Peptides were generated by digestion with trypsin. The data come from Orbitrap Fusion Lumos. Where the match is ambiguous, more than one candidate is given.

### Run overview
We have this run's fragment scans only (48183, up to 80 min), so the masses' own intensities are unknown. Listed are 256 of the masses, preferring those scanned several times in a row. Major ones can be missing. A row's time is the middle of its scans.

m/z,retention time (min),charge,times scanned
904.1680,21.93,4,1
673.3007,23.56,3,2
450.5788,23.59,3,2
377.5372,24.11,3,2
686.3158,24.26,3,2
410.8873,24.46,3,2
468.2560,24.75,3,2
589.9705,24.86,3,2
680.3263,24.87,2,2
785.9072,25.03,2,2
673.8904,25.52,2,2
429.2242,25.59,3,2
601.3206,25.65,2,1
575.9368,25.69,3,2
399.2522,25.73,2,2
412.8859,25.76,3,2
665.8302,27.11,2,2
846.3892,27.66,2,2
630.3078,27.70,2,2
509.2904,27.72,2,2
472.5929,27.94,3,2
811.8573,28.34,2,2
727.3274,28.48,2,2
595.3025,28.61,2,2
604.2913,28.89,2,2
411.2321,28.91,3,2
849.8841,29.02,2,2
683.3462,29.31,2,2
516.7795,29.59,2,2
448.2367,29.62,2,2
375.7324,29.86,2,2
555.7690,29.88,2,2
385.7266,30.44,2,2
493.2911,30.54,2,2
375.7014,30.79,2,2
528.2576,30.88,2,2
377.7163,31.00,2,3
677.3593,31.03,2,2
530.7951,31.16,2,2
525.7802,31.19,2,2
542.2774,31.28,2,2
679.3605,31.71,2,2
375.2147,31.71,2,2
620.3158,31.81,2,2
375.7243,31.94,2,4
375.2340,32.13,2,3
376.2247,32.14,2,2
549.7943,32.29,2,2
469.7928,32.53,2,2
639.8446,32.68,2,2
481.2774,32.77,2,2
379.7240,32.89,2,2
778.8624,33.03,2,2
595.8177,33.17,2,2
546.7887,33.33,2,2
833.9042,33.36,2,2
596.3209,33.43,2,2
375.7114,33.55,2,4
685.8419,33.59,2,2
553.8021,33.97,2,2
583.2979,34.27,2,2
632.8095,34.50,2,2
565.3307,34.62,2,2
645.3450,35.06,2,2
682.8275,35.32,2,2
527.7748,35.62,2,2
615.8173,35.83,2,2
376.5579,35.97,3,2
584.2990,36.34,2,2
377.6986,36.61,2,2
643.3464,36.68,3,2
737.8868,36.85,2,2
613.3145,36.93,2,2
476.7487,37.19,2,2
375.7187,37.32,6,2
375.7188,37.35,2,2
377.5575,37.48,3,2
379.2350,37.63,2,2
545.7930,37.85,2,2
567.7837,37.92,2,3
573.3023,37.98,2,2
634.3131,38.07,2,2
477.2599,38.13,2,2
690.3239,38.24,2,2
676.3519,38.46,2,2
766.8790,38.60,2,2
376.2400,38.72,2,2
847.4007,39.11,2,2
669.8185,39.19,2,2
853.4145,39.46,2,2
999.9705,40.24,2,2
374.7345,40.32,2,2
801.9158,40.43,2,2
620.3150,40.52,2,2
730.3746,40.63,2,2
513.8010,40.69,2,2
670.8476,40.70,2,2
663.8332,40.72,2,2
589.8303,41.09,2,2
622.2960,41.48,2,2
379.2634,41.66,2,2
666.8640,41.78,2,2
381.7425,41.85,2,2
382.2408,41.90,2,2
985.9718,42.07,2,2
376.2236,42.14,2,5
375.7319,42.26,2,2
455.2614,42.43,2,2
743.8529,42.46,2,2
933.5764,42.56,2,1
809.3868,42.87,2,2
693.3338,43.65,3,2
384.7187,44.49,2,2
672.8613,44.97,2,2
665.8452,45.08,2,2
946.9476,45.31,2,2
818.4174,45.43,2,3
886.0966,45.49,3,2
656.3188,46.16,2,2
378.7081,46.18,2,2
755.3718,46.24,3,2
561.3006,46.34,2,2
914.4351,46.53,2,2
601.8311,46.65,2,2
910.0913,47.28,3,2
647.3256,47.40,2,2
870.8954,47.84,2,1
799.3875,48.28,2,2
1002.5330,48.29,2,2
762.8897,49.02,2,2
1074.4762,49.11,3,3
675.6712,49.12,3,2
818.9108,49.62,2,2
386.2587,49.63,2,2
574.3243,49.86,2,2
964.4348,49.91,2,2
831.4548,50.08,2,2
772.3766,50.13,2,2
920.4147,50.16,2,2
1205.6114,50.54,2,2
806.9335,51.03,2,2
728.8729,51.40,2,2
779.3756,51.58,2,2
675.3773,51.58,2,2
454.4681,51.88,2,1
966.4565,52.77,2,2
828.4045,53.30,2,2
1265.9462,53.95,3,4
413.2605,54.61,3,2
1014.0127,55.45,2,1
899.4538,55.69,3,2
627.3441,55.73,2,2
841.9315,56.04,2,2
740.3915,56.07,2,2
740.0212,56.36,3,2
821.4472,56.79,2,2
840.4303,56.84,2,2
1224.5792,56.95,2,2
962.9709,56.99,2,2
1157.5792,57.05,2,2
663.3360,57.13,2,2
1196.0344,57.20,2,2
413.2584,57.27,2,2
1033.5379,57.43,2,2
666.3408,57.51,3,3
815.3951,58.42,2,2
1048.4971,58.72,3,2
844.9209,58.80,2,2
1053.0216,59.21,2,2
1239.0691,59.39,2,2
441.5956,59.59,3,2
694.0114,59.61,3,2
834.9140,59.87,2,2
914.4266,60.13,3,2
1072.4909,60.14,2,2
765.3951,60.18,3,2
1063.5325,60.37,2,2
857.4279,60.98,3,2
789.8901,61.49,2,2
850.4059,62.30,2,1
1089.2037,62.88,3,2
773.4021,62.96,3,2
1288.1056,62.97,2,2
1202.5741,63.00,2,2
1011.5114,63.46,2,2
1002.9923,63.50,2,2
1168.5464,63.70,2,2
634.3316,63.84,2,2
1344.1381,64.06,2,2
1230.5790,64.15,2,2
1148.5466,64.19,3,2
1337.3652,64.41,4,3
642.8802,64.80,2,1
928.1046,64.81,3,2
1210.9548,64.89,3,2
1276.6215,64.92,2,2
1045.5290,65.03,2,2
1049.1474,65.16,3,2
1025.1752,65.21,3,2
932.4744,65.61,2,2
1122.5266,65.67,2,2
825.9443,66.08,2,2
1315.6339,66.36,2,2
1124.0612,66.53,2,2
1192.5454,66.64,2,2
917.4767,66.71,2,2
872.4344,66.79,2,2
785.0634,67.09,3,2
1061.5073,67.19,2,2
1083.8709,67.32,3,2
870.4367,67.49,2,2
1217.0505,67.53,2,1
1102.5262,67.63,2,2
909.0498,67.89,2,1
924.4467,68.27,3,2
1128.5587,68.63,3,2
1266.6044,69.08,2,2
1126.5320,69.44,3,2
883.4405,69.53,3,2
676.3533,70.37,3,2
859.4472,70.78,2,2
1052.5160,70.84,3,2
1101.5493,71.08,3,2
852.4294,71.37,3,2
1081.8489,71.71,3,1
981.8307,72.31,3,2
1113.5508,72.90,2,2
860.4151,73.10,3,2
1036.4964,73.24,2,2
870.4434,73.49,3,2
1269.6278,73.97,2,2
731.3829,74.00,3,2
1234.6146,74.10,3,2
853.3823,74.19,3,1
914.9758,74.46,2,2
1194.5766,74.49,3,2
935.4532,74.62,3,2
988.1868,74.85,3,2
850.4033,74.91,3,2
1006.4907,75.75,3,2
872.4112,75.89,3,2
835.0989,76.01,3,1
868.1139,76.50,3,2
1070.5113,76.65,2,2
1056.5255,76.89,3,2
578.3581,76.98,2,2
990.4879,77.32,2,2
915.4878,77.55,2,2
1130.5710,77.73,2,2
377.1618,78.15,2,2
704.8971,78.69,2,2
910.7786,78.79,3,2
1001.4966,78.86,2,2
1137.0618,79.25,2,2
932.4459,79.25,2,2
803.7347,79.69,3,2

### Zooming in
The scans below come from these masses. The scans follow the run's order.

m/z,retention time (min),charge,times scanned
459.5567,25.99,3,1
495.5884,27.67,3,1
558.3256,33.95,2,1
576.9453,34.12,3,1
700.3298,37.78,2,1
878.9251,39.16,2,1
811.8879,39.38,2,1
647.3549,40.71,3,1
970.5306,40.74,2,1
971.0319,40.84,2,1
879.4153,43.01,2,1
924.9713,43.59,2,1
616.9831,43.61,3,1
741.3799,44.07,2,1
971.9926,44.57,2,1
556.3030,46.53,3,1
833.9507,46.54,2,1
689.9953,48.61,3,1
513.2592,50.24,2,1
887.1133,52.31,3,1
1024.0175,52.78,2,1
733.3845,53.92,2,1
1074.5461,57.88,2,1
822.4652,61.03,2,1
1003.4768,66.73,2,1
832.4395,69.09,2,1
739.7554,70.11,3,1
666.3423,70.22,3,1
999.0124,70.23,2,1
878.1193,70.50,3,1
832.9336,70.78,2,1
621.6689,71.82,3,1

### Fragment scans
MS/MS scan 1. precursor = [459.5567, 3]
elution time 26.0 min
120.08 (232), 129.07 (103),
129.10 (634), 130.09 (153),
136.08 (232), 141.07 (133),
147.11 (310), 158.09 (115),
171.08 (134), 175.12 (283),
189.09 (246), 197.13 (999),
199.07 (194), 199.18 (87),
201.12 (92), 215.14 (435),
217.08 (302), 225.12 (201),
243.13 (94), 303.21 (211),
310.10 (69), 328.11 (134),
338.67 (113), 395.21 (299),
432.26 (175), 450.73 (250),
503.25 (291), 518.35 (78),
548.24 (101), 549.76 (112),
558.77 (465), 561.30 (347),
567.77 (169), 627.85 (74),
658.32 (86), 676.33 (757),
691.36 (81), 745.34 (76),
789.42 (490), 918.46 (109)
Annotated peaks:
147.11: y1
303.21: y2
432.26: y3
561.30: y4
676.33: y5
338.67: y5^2
789.42: y6
395.21: y6^2
918.46: y7
503.25: y8^2
567.77: y9^2
243.13: b2
129.10: y1-H2O
130.09: y1-NH3
658.32: y5-H2O
450.73: y7-H2O^2
558.77: y9-H2O^2
225.12: b2-H2O
215.14: a2
189.09: int. ES-CO
199.07: int. ES-H2O
217.08: int. ES
Suggested sequence: ELESELDEERK
Confidence: almost certain

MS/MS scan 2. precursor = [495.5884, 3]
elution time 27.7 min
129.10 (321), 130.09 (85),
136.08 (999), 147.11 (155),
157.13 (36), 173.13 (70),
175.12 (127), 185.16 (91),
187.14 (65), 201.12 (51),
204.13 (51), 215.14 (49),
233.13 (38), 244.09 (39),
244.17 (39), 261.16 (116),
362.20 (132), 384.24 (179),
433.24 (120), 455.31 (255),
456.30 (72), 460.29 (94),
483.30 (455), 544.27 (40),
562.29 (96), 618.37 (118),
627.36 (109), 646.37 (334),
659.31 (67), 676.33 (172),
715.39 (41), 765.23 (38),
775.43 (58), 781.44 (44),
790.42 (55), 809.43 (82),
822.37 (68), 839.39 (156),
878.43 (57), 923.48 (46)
Annotated peaks:
147.11: y1
204.13: y2
261.16: y3
362.20: y4
433.24: y5
562.29: y6
676.33: y7
839.39: y8
384.24: b3
483.30: b4
646.37: b5
809.43: b6
923.48: b7
129.10: y1-H2O
130.09: y1-NH3
544.27: y6-H2O
822.37: y8-NH3
455.31: a4
618.37: a5
781.44: a6
244.09: int. NE
136.08: Y immonium
Suggested sequence: RINVYYNEATGGK
Confidence: almost certain

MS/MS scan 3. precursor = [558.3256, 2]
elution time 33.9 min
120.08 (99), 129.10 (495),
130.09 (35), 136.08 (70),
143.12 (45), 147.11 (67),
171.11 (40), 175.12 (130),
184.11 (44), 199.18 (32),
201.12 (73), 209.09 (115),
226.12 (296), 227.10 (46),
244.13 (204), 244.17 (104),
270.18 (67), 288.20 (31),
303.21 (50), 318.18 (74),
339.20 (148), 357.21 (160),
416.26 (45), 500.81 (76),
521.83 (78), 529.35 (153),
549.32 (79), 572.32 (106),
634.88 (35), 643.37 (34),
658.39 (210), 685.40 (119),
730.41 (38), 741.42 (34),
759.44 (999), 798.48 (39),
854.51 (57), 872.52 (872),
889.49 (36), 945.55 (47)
Annotated peaks:
175.12: y1
288.20: y2
416.26: y3
529.35: y4
658.39: y5
759.44: y6
872.52: y7
500.81: y8^2
244.13: b2
357.21: b3
741.42: y6-H2O
854.51: y7-H2O
226.12: b2-H2O
227.10: b2-NH3
339.20: b3-H2O
549.32: prec-H2O^2
Suggested sequence: DKLTELQLR
Confidence: almost certain

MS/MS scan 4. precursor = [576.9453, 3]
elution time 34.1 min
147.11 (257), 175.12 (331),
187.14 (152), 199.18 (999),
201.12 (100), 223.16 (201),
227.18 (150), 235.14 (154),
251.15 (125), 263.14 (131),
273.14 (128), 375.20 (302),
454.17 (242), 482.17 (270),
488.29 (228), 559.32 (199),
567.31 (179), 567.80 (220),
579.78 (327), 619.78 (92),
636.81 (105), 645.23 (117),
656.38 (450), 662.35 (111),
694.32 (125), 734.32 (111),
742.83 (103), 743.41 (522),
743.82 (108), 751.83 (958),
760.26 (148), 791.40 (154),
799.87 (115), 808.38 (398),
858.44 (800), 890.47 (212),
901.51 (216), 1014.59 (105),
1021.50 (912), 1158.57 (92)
Annotated peaks:
175.12: y1
375.20: y3
488.29: y4
559.32: y5
656.38: y6
743.41: y7
858.44: y8
1021.50: y9
1158.57: y10
579.78: y10^2
636.81: y11^2
694.32: y12^2
751.83: y13^2
808.38: y14^2
227.18: b2
742.83: y13-H2O^2
799.87: y14-NH3^2
199.18: a2
482.17: int. DN[Deamidated]NH
Suggested sequence: LIDN[Deamidated]NHYDSPAIAER
Confidence: highly likely
Competing matches: LIDNN[Deamidated]HYDSPAIAER, less likely

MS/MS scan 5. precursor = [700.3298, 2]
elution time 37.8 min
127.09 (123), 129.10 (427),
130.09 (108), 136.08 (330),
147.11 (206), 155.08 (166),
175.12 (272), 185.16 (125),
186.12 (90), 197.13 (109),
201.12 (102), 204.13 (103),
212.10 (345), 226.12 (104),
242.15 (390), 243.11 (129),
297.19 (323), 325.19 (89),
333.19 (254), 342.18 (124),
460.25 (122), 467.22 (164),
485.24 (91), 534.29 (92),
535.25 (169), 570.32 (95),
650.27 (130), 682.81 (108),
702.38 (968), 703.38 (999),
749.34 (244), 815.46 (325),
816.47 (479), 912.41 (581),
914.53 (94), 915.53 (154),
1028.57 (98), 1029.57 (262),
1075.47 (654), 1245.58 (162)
Annotated peaks:
175.12: y1
333.19: y3
650.27: y6
749.34: y7
912.41: y8
1075.47: y9
1245.58: y11
155.08: b2
212.10: b3
325.19: b4
127.09: a2
297.19: a4
136.08: Y immonium
Suggested sequence: GPGLYYVDSDGTR
Confidence: almost certain

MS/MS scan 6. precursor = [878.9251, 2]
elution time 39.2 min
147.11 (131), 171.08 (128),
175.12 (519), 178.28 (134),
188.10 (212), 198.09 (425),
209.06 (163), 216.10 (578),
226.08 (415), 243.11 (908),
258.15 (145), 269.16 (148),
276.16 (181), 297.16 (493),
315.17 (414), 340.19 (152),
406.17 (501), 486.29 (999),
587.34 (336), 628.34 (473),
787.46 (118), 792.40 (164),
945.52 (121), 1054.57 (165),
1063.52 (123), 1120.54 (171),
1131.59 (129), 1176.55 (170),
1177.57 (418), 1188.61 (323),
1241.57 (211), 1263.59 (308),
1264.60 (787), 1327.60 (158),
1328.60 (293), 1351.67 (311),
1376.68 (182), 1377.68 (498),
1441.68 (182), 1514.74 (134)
Annotated peaks:
147.11: y1
276.16: y2
486.29: y4
587.34: y5
787.46: y7
945.52: y9
1131.59: y11
1188.61: y12
1351.67: y13
1514.74: y14
243.11: b2
406.17: b3
258.15: y2-H2O
226.08: b2-NH3
340.19: int. PLE
Suggested sequence: NQYYGGESASITPLEK
Confidence: almost certain

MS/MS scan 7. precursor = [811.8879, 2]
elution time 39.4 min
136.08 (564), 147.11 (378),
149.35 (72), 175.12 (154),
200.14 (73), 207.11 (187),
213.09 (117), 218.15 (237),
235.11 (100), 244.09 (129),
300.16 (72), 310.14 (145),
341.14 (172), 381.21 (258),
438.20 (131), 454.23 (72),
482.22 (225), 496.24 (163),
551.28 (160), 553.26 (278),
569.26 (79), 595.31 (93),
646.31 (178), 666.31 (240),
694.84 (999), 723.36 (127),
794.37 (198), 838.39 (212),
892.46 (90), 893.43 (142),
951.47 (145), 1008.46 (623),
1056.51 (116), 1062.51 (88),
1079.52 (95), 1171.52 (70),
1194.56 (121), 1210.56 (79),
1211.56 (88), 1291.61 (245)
Annotated peaks:
147.11: y1
218.15: y2
381.21: y3
496.24: y4
595.31: y5
723.36: y6
838.39: y7
951.47: y8
1079.52: y9
1194.56: y10
1291.61: y11
646.31: y11^2
694.84: y12^2
235.11: b2
200.14: y2-H2O
1062.51: y9-NH3
207.11: a2
213.09: int. PD
244.09: int. DQ
310.14: int. PPD
341.14: int. PDQ
438.20: int. PPDQ
454.23: int. PDQI
551.28: int. PPDQI
569.26: int. PDQID
666.31: int. PPDQID
136.08: Y immonium
Suggested sequence: YAPPDQIDQVDYAK
Confidence: almost certain

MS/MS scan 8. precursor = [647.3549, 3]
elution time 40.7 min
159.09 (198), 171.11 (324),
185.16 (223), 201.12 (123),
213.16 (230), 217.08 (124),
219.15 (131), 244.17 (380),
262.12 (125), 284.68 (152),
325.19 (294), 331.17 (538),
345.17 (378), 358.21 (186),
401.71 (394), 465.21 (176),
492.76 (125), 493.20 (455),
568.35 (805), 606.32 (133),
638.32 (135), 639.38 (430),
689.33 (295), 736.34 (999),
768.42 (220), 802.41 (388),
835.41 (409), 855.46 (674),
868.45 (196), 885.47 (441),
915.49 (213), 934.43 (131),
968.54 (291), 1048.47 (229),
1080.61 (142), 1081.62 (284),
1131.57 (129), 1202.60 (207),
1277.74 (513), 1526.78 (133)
Annotated peaks:
244.17: y2
358.21: y3
568.35: y5
284.68: y5^2
639.38: y6
768.42: y7
1081.62: y10
1277.74: y12
885.47: y16^2
171.11: b2
325.19: int. PLN
493.20: int. PEEH
689.33: int. PEEHPV
Suggested sequence: VAPEEHPVVLTEAPLNPK
Confidence: highly likely

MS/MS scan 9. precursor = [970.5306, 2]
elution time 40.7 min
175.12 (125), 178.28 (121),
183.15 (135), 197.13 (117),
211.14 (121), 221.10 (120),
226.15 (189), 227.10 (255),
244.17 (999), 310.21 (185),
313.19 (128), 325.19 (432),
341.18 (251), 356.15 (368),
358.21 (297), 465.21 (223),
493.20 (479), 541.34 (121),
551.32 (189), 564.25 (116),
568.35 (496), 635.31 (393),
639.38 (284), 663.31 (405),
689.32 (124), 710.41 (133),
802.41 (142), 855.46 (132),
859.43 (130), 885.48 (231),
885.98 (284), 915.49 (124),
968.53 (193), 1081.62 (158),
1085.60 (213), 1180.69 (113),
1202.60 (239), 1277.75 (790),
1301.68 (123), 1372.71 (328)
The same neutral mass as scan 8, in a different charge state and at about the same time. Recurring here: scan 8's y2, y3, y5, y6, y10, y12 and y16^2.
Annotated peaks:
244.17: y2
358.21: y3
568.35: y5
639.38: y6
1081.62: y10
1180.69: y11
1277.75: y12
885.48: y16^2
663.31: b6
859.43: b8
1301.68: b12
1372.71: b13
226.15: y2-H2O
341.18: y3-NH3
551.32: y5-NH3
635.31: a6
183.15: int. PL-CO
197.13: int. PV
211.14: int. PL
227.10: int. PE
325.19: int. PLN
356.15: int. PEE
493.20: int. PEEH
885.98: y16^2 13C
Suggested sequence: VAPEEHPVVLTEAPLNPK
Confidence: highly likely

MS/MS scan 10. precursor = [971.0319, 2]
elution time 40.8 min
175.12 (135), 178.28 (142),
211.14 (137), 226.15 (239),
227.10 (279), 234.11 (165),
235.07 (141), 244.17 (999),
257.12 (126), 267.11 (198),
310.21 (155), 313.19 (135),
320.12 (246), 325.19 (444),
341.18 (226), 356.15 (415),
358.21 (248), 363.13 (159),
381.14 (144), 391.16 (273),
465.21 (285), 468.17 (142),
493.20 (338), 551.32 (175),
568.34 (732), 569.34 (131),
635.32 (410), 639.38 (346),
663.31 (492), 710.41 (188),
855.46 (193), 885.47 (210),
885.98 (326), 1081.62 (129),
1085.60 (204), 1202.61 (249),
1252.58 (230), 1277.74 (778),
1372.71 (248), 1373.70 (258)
Annotated peaks:
244.17: y2
358.21: y3
568.34: y5
639.38: y6
1081.62: y10
1277.74: y12
885.47: y16^2
663.31: b6
1372.71: b13
226.15: y2-H2O
341.18: y3-NH3
551.32: y5-NH3
635.32: a6
211.14: int. PL
227.10: int. PE
267.11: int. EH
325.19: int. PLN
356.15: int. PEE
493.20: int. PEEH
885.98: y16^2 13C
1373.70: b13 13C
Suggested sequence: VAPEEHPVVLTEAPLNPK via the M+1 peak
Confidence: highly likely

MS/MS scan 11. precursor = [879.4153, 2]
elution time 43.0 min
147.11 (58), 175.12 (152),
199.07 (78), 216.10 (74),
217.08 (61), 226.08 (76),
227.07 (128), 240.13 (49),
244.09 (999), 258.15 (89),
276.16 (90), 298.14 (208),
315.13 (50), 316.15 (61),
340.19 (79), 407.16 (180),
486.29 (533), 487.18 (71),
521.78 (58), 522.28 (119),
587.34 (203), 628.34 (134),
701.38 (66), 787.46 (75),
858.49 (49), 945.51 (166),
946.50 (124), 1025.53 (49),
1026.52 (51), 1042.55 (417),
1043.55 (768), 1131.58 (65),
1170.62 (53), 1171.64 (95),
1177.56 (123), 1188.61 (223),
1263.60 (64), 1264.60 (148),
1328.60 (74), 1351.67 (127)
Compared with scan 6, the neutral mass is about 0.98 Da heavier. Recurring here: scan 6's y1, y2, y4, y5, y7, y11, y12 and y13. Moved by the same mass: scan 6's b2 to 244.09, b3 to 407.16.
Annotated peaks:
147.11: y1
276.16: y2
486.29: y4
587.34: y5
787.46: y7
858.49: y8
1131.58: y11
1188.61: y12
1351.67: y13
244.09: b2
407.16: b3
258.15: y2-H2O
226.08: b2-H2O
227.07: b2-NH3
216.10: a2
199.07: int. ES-H2O
217.08: int. ES
340.19: int. PLE
Suggested sequence: N[Deamidated]QYYGGESASITPLEK
Confidence: highly likely
Competing matches: NQ[Deamidated]YYGGESASITPLEK, less likely

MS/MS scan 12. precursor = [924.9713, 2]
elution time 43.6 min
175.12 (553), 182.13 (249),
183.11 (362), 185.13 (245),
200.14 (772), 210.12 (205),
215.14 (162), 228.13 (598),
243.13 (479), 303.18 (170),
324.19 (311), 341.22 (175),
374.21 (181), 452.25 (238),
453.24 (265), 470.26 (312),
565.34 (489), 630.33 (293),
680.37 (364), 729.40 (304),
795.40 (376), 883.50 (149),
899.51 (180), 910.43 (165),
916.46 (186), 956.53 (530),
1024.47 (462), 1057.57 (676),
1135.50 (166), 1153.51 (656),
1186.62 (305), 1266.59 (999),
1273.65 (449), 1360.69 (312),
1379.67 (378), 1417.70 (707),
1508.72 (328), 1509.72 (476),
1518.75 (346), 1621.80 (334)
Annotated peaks:
175.12: y1
565.34: y4
680.37: y5
795.40: y6
910.43: y7
1024.47: y8
1153.51: y9
1266.59: y10
1379.67: y11
1508.72: y12
1621.80: y13
228.13: b2
341.22: b3
470.26: b4
1135.50: y9-H2O
210.12: b2-H2O
324.19: b3-NH3
452.25: b4-H2O
453.24: b4-NH3
200.14: a2
916.46: prec-NH3^2
215.14: int. IE-CO
243.13: int. IE
1509.72: y12 13C
Suggested sequence: QVIEILENDDDYVKR
Confidence: almost certain

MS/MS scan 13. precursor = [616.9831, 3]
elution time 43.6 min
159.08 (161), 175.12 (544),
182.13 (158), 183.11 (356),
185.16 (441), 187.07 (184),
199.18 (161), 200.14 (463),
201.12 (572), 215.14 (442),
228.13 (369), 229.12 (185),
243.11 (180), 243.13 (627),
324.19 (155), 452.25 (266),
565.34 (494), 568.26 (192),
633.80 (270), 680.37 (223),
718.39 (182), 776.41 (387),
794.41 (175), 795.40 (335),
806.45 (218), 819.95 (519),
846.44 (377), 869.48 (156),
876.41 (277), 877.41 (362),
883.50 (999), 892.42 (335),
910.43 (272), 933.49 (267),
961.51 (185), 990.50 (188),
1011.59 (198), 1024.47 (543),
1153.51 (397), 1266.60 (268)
Same neutral mass as scan 12, at another charge and at about the same time. The peaks in common include scan 12's y1, y4, y5, y6, y7, y8, y9 and y10.
Annotated peaks:
175.12: y1
565.34: y4
680.37: y5
795.40: y6
910.43: y7
1024.47: y8
1153.51: y9
1266.60: y10
633.80: y10^2
228.13: b2
892.42: y7-H2O
568.26: y9-H2O^2
324.19: b3-NH3
452.25: b4-H2O
200.14: a2
Suggested sequence: QVIEILENDDDYVKR
Confidence: almost certain

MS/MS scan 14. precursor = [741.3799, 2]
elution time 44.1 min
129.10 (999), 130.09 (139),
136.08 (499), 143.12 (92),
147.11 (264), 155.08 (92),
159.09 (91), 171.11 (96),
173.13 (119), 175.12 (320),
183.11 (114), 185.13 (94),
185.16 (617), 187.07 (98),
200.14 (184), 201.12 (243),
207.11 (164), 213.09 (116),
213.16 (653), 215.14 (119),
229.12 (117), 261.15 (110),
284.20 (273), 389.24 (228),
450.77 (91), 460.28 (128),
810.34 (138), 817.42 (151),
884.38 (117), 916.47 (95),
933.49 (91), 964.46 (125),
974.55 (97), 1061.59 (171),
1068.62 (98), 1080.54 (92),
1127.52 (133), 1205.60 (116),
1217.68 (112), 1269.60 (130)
Annotated peaks:
261.15: y2
389.24: y3
460.28: y4
964.46: y8
1127.52: y9
1269.60: y11
213.16: b2
284.20: b3
1205.60: y11-CH4SO
185.16: a2
136.08: Y immonium
Suggested sequence: VLAAYM[Oxidation]EEVAKIE
Confidence: almost certain

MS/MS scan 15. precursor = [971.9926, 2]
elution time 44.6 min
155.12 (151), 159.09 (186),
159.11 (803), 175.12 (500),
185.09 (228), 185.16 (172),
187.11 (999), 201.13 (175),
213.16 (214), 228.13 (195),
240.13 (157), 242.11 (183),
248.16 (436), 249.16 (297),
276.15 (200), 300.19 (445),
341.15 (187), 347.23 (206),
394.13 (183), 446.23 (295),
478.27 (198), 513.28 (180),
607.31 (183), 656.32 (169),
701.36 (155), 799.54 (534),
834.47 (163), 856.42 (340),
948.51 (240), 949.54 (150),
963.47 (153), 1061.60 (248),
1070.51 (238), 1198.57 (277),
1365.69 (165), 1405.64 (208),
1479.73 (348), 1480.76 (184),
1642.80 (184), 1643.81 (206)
Annotated peaks:
248.16: y2
347.23: y3
478.27: y4
607.31: y5
834.47: y7
948.51: y8
1061.60: y9
1479.73: y13
1642.80: y14
187.11: b2
300.19: b3
159.11: a2
185.16: int. VL-CO
213.16: int. VL
228.13: int. IN
394.13: int. YDD
1643.81: y14 13C
Suggested sequence: SVLYDDSTINKVEMVTK via the M+1 peak
Confidence: highly likely

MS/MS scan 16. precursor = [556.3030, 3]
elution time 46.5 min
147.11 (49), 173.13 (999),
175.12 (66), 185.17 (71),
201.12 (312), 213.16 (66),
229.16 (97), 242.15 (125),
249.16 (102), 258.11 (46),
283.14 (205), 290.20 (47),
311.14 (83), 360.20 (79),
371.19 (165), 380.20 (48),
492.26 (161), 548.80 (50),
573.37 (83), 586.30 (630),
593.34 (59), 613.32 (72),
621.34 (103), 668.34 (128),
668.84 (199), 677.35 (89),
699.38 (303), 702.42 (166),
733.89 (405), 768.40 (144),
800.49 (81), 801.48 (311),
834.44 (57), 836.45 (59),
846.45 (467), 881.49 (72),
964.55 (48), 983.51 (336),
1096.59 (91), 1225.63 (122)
Annotated peaks:
175.12: y1
360.20: y3
586.30: y5
699.38: y6
846.45: y7
983.51: y8
492.26: y8^2
1096.59: y9
548.80: y9^2
1225.63: y10
613.32: y10^2
677.35: y11^2
733.89: y12^2
201.12: b2
668.34: y11-H2O^2
668.84: y11-NH3^2
173.13: a2
185.17: int. VI-CO
213.16: int. VI
242.15: int. IQ
258.11: int. QE
371.19: int. IQE
Suggested sequence: TVIQELHFLPEQGR
Confidence: almost certain

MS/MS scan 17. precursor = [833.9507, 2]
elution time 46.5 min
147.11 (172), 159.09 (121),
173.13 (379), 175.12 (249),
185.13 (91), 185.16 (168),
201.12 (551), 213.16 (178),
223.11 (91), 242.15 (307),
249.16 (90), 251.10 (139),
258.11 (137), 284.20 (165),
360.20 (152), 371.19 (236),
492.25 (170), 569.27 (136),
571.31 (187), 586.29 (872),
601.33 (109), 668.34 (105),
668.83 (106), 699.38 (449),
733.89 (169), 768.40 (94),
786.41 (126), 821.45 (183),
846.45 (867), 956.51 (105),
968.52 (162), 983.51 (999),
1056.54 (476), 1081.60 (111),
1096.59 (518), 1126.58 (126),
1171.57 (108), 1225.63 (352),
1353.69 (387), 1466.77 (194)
Same neutral mass as scan 16, at another charge and at about the same time. Recurring here: that scan's y5, y6, y7, y8, y8^2, y9, y10 and y12^2.
Annotated peaks:
175.12: y1
360.20: y3
586.29: y5
699.38: y6
846.45: y7
983.51: y8
492.25: y8^2
1096.59: y9
1225.63: y10
1353.69: y11
1466.77: y12
733.89: y12^2
201.12: b2
571.31: b5
821.45: b7
968.52: b8
1081.60: b9
569.27: y5-NH3
668.34: y11-H2O^2
668.83: y11-NH3^2
173.13: a2
185.16: int. VI-CO
213.16: int. VI
242.15: int. IQ
258.11: int. QE
371.19: int. IQE
Suggested sequence: TVIQELHFLPEQGR
Confidence: almost certain

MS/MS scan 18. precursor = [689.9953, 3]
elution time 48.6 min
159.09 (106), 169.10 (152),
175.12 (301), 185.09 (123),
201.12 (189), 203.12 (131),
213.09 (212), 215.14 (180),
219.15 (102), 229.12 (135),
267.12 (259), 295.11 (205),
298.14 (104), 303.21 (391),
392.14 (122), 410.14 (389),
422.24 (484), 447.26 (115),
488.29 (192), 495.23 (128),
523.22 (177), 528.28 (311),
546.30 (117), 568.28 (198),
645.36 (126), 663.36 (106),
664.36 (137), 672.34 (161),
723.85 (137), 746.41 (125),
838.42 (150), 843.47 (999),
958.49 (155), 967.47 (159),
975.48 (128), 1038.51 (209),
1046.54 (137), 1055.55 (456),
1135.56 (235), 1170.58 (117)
Annotated peaks:
175.12: y1
303.21: y2
746.41: y6
843.47: y7
422.24: y7^2
958.49: y8
1055.55: y9
528.28: y9^2
1170.58: y10
723.85: y12^2
295.11: b2
410.14: b3
523.22: b4
267.12: a2
495.23: a4
169.10: int. PA
185.09: int. DP-CO
201.12: int. DI-CO
213.09: int. DP
229.12: int. DI
392.14: int. FED
Suggested sequence: M[Oxidation]FDIVFEDPDPAKQ[Deamidated]DKR
Confidence: less likely

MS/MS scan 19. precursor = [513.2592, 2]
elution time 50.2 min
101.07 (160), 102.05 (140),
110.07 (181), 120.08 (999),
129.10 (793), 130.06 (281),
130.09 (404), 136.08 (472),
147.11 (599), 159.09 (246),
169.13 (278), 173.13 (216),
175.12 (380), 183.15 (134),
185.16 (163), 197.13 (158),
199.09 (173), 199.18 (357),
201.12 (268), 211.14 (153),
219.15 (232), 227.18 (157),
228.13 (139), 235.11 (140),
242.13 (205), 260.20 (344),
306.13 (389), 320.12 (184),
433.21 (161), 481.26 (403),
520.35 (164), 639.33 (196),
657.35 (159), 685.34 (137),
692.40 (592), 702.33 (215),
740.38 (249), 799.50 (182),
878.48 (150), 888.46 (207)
Annotated peaks:
147.11: y1
260.20: y2
520.35: y4
692.40: y6
878.48: y7
129.10: y1-H2O
130.09: y1-NH3
702.33: b6-CH4SO
306.13: a2
481.26: prec-CH4SO^2
320.12: int. GDF
433.21: int. GDFI
120.08: F immonium
159.09: W immonium
Suggested sequence: M[Oxidation]WGDFIIK
Confidence: almost certain

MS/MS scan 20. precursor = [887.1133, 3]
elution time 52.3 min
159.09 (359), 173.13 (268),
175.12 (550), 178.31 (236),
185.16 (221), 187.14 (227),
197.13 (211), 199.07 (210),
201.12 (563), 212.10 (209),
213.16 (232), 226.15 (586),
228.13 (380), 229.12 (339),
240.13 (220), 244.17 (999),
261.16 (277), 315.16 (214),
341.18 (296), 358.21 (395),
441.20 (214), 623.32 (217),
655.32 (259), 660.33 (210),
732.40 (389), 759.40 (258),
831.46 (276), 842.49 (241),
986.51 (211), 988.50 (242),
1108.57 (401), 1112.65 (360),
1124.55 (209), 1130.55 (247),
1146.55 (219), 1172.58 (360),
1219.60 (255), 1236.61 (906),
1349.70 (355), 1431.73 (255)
Annotated peaks:
244.17: y2
358.21: y3
986.51: y9
1236.61: y11
1349.70: y12
226.15: b2
1172.58: b10
655.32: b11^2
341.18: y3-NH3
1219.60: y11-NH3
159.09: W immonium
Suggested sequence: KPWSIDANLM[Oxidation]HISYESGILENPK via the M+1 peak
Confidence: highly likely
Competing matches: KP[Oxidation]WSIDANLMHISYESGILENPK via the M+1 peak, less likely

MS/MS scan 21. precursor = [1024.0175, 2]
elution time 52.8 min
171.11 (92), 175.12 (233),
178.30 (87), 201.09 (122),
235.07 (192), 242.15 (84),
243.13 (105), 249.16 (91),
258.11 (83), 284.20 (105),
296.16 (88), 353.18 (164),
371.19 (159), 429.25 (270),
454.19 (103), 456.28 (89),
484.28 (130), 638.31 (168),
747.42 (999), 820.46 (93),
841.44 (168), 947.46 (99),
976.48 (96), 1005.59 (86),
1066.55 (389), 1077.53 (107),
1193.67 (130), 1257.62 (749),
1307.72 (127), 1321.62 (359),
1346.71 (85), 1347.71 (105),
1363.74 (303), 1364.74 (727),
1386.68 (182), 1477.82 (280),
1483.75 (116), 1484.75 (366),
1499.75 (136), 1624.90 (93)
Annotated peaks:
175.12: y1
1005.59: y8
1193.67: y10
1307.72: y11
1364.74: y12
1477.82: y13
1624.90: y14
235.07: b2
1347.71: y12-NH3
Suggested sequence: M[Oxidation]SSTFIGNSTAIQ[Deamidated]ELFKR
Confidence: less likely

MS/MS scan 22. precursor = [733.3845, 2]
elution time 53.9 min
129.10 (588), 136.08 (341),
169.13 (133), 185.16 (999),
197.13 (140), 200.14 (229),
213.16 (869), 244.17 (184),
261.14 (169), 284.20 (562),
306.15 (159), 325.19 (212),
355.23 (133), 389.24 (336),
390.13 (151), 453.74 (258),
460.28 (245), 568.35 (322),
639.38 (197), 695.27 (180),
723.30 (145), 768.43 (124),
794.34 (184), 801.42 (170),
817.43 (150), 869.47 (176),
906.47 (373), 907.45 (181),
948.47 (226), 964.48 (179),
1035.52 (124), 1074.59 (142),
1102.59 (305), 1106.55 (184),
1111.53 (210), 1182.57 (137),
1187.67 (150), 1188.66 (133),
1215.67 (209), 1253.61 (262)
Relative to scan 14, the neutral mass is about 15.99 Da lighter. Recurring here: scan 14's b2, b3, y2, y3 and y4. Shifted by that mass: scan 14's y8 to 948.47, y9 to 1111.53, y11 to 1253.61.
Annotated peaks:
261.14: y2
389.24: y3
460.28: y4
817.43: y7
948.47: y8
1111.53: y9
1182.57: y10
1253.61: y11
213.16: b2
284.20: b3
355.23: b4
185.16: a2
200.14: int. AK
306.15: int. AAY
390.13: int. MEE
136.08: Y immonium
Suggested sequence: VLAAYMEEVAKIE
Confidence: almost certain

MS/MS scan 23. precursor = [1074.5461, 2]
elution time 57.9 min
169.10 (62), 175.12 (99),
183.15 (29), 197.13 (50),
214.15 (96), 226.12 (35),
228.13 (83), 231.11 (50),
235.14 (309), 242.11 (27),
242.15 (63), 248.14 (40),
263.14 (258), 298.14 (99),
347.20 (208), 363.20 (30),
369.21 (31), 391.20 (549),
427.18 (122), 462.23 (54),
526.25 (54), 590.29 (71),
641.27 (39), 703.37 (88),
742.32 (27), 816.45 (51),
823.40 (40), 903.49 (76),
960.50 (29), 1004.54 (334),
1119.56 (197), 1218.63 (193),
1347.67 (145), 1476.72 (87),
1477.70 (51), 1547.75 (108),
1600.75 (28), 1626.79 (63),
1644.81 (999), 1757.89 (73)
Annotated peaks:
175.12: y1
347.20: y3
462.23: y4
590.29: y5
703.37: y6
816.45: y7
903.49: y8
1004.54: y9
1119.56: y10
1218.63: y11
1347.67: y12
1476.72: y13
1547.75: y14
1644.81: y15
1757.89: y16
263.14: b2
391.20: b3
1626.79: y15-H2O
235.14: a2
363.20: a3
169.10: int. PA
214.15: int. QL-CO
228.13: int. VQ
242.15: int. QL
298.14: int. PAE
427.18: int. PAEE
526.25: int. PAEEV
641.27: int. PAEEVD
Suggested sequence: YVQLPAEEVDTSLLQDATR
Confidence: almost certain

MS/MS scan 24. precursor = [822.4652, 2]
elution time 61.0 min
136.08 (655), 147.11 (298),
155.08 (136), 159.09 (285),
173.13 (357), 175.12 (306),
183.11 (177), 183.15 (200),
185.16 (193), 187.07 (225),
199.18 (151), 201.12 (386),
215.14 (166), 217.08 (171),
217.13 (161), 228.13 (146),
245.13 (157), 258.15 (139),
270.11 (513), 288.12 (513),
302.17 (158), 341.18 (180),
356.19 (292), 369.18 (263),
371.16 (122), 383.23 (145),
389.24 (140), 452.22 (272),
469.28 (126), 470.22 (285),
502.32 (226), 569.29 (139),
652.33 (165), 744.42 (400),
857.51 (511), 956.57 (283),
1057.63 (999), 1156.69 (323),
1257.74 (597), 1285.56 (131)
Annotated peaks:
147.11: y1
389.24: y3
502.32: y4
744.42: y6
857.51: y7
956.57: y8
1057.63: y9
1156.69: y10
1257.74: y11
187.07: b2
288.12: b3
258.15: y2-H2O
270.11: b3-H2O
369.18: b4-H2O
470.22: b5-H2O
569.29: b6-H2O
173.13: int. TV-CO
183.11: int. TV-H2O
201.12: int. TV
217.08: int. DT
228.13: int. IN
302.17: int. TVT
356.19: int. INQ
469.28: int. INQL
Suggested sequence: ADTVTVTVINQLLEK
Confidence: almost certain

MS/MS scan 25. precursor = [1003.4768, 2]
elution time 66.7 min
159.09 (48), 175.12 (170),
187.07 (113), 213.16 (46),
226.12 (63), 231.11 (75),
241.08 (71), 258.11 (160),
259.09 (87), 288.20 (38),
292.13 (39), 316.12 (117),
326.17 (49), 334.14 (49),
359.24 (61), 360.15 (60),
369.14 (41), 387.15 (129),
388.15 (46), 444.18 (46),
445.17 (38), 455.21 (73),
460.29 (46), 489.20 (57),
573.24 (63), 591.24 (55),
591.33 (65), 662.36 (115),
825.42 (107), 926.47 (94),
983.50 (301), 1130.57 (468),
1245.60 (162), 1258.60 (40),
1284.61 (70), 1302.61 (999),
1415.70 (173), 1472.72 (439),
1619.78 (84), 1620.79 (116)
Annotated peaks:
175.12: y1
288.20: y2
359.24: y3
460.29: y4
591.33: y5
662.36: y6
825.42: y7
926.47: y8
983.50: y9
1130.57: y10
1245.60: y11
1302.61: y12
1415.70: y13
1472.72: y14
1619.78: y15
258.11: b3
387.15: b4
591.24: b6
1284.61: y12-H2O
369.14: b4-H2O
573.24: b6-H2O
187.07: int. GE
241.08: int. EE-H2O
259.09: int. EE
316.12: int. GEE
334.14: int. EFG
1620.79: y15 13C
Suggested sequence: AGEEFGIGDFGTYAMTALR
Confidence: highly likely

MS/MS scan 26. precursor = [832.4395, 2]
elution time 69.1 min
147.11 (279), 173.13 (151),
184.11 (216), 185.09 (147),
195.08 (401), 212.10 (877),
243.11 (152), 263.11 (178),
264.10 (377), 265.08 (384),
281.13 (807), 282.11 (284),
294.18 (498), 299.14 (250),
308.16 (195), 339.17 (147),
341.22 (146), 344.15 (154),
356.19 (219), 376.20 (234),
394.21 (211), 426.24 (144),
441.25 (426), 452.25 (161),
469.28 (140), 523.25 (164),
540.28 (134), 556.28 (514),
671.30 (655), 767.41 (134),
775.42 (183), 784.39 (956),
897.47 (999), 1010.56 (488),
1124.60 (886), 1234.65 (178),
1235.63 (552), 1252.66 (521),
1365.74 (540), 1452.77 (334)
Annotated peaks:
147.11: y1
294.18: y2
441.25: y3
556.28: y4
671.30: y5
784.39: y6
897.47: y7
1010.56: y8
1124.60: y9
1252.66: y10
1365.74: y11
1452.77: y12
775.42: y13^2
212.10: b2
299.14: b3
540.28: b5
767.41: b7
1234.65: y10-H2O
1235.63: y10-NH3
195.08: b2-NH3
281.13: b3-H2O
282.11: b3-NH3
394.21: b4-H2O
523.25: b5-NH3
184.11: a2
185.09: int. PS
243.11: int. QN
341.22: int. NLL
344.15: int. LDD
356.19: int. LQN
426.24: int. PSLQ
469.28: int. LQNL
Suggested sequence: NPSLQNLLLDDFFK
Confidence: almost certain

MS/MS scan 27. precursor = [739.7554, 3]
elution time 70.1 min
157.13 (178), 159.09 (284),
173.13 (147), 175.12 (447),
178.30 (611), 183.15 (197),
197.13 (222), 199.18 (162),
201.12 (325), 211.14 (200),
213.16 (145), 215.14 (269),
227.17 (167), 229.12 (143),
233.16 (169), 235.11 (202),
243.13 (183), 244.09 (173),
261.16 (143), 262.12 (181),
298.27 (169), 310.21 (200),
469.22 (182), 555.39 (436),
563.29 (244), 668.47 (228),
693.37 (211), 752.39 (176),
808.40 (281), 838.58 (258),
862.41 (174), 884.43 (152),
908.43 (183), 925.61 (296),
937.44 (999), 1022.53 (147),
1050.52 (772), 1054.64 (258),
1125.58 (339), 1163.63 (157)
Annotated peaks:
555.39: y5
668.47: y6
838.58: y8
925.61: y9
1054.64: y10
693.37: b6
808.40: b7
937.44: b8
469.22: b8^2
1050.52: b9
1022.53: a9
310.21: int. LPV
Suggested sequence: DRNPPIDELIESGILPVLVK
Confidence: highly likely

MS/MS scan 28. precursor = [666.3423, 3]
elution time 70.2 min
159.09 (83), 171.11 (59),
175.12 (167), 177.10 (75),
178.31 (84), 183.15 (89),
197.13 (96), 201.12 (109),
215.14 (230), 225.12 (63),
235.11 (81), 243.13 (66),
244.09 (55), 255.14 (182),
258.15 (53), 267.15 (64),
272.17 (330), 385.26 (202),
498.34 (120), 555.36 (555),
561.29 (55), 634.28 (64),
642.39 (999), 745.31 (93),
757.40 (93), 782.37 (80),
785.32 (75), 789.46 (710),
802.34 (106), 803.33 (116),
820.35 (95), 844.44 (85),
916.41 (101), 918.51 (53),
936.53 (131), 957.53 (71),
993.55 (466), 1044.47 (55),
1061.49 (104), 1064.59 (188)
Annotated peaks:
175.12: y1
272.17: y2
385.26: y3
498.34: y4
555.36: y5
642.39: y6
789.46: y7
936.53: y8
993.55: y9
1064.59: y10
243.13: b2
634.28: b5
820.35: b7
1061.49: b10
255.14: y2-NH3
225.12: b2-H2O
745.31: b6-H2O
802.34: b7-H2O
916.41: b8-NH3
1044.47: b10-NH3
215.14: a2
171.11: int. GL
235.11: int. FS
244.09: int. NE
258.15: int. SGI
Suggested sequence: EIYNNEGLAGFFSGIIPR
Confidence: almost certain

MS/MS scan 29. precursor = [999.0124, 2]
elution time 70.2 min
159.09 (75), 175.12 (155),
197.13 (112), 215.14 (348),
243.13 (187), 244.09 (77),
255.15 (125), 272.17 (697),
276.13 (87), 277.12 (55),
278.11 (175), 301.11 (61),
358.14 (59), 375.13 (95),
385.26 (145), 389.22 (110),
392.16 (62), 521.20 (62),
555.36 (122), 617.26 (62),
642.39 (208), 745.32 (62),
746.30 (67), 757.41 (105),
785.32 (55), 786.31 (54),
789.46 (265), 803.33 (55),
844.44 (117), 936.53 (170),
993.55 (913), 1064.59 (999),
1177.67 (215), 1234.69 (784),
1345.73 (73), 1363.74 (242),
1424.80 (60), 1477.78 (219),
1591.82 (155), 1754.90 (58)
Same neutral mass as scan 28, in a different charge state and at about the same time. Recurring here: scan 28's y2, y3, y5, y6, y7, y8, y9 and y10.
Annotated peaks:
175.12: y1
272.17: y2
385.26: y3
555.36: y5
642.39: y6
789.46: y7
936.53: y8
993.55: y9
1064.59: y10
1177.67: y11
1234.69: y12
1363.74: y13
1477.78: y14
1591.82: y15
1754.90: y16
243.13: b2
255.15: y2-NH3
1345.73: y13-H2O
745.32: b6-H2O
746.30: b6-NH3
803.33: b7-NH3
215.14: a2
244.09: int. NE
276.13: int. AGF
278.11: int. YN
301.11: int. NEG
358.14: int. NNE
389.22: int. LAGF
392.16: int. YNN
521.20: int. YNNE
Suggested sequence: EIYNNEGLAGFFSGIIPR
Confidence: almost certain

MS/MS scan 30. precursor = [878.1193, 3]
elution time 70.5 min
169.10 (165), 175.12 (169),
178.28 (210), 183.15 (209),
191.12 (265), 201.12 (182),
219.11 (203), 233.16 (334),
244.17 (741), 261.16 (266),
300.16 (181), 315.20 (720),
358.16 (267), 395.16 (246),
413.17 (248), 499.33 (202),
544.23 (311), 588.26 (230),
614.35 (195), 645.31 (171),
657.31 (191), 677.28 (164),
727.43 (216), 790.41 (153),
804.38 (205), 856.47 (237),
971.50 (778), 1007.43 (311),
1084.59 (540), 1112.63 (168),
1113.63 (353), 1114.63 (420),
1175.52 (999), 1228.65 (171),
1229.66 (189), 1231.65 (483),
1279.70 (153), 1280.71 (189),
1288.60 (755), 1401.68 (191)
Annotated peaks:
244.17: y2
315.20: y3
499.33: y5
614.35: y6
727.43: y7
856.47: y8
971.50: y9
1084.59: y10
1231.65: y11
219.11: b2
677.28: b6
1007.43: b9
1175.52: b11
588.26: b11^2
1288.60: b12
1401.68: b13
544.23: b10-NH3^2
191.12: a2
169.10: int. PA
233.16: int. IF-CO
261.16: int. IF
300.16: int. IDA
358.16: int. IDE
Suggested sequence: AFEEAEKN[Deamidated]SPAIIFIDEIDAIAPK
Confidence: highly likely

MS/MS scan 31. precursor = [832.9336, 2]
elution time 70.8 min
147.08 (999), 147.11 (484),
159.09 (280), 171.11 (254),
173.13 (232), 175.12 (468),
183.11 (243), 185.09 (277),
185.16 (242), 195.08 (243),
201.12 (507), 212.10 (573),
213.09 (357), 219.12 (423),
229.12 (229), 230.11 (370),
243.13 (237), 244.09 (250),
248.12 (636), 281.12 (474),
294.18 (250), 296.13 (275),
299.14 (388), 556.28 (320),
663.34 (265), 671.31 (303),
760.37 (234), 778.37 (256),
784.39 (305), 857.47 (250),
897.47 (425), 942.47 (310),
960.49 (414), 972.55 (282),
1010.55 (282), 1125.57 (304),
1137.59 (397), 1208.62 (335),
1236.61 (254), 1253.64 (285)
Compared with scan 26, the neutral mass is about 0.99 Da heavier. The peaks in common include scan 26's b3, y1, y2, y4, y5, y6, y7 and y8. Shifted by that mass: that scan's y10 to 1253.64.
Annotated peaks:
147.11: y1
294.18: y2
556.28: y4
671.31: y5
784.39: y6
897.47: y7
1010.55: y8
1253.64: y10
212.10: b2
299.14: b3
1236.61: y10-NH3
195.08: b2-NH3
281.12: b3-H2O
Suggested sequence: NPSLQN[Deamidated]LLLDDFFK
Confidence: almost certain

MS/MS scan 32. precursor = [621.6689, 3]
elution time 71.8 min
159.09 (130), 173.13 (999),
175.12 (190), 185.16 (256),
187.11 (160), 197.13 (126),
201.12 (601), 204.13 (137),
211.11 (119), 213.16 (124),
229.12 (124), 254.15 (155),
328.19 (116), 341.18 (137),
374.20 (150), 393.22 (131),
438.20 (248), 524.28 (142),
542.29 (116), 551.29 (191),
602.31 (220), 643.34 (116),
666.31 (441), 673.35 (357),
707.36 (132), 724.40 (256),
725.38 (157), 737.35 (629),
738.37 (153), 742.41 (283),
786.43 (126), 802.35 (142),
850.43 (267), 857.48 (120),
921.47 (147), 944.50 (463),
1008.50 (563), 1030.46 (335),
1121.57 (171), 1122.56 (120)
Annotated peaks:
204.13: y2
438.20: y4
551.29: y5
666.31: y6
737.35: y7
850.43: y8
921.47: y9
1008.50: y10
201.12: b2
643.34: b7
742.41: b8
187.11: y2-NH3
374.20: y4-CH4SO
673.35: y7-CH4SO
786.43: y8-CH4SO
944.50: y10-CH4SO
602.31: y12-NH3^2
341.18: b4-H2O
724.40: b8-H2O
725.38: b8-NH3
173.13: a2
185.16: int. VI-CO
213.16: int. VI
229.12: int. DL
Suggested sequence: SLSALGNVISALADLSM[Oxidation]GK
Confidence: almost certain

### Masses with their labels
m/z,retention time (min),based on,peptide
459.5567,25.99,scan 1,ELESELDEERK
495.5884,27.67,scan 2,RINVYYNEATGGK
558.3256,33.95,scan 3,DKLTELQLR
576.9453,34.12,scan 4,LIDN[Deamidated]NHYDSPAIAER (site uncertain)
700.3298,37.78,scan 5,GPGLYYVDSDGTR
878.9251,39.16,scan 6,NQYYGGESASITPLEK
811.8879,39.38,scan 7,YAPPDQIDQVDYAK
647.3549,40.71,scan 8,VAPEEHPVVLTEAPLNPK
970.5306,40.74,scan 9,VAPEEHPVVLTEAPLNPK
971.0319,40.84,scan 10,VAPEEHPVVLTEAPLNPK via the M+1 peak
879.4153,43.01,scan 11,N[Deamidated]QYYGGESASITPLEK (site uncertain)
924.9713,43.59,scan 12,QVIEILENDDDYVKR
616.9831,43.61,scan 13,QVIEILENDDDYVKR
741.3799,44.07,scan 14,VLAAYM[Oxidation]EEVAKIE
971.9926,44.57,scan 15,SVLYDDSTINKVEMVTK via the M+1 peak
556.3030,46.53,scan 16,TVIQELHFLPEQGR
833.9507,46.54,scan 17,TVIQELHFLPEQGR
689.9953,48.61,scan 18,M[Oxidation]FDIVFEDPDPAKQ[Deamidated]DKR (only a guess)
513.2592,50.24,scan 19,M[Oxidation]WGDFIIK
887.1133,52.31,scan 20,KPWSIDANLM[Oxidation]HISYESGILENPK via the M+1 peak (site uncertain)
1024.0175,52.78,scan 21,M[Oxidation]SSTFIGNSTAIQ[Deamidated]ELFKR (only a guess)
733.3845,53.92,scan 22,VLAAYMEEVAKIE
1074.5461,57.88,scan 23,YVQLPAEEVDTSLLQDATR
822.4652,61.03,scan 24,ADTVTVTVINQLLEK
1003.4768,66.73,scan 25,AGEEFGIGDFGTYAMTALR
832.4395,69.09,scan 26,NPSLQNLLLDDFFK
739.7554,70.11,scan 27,DRNPPIDELIESGILPVLVK
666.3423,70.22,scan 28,EIYNNEGLAGFFSGIIPR
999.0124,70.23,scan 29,EIYNNEGLAGFFSGIIPR
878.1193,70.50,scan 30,AFEEAEKN[Deamidated]SPAIIFIDEIDAIAPK
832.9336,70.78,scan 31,NPSLQN[Deamidated]LLLDDFFK
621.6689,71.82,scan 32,SLSALGNVISALADLSM[Oxidation]GK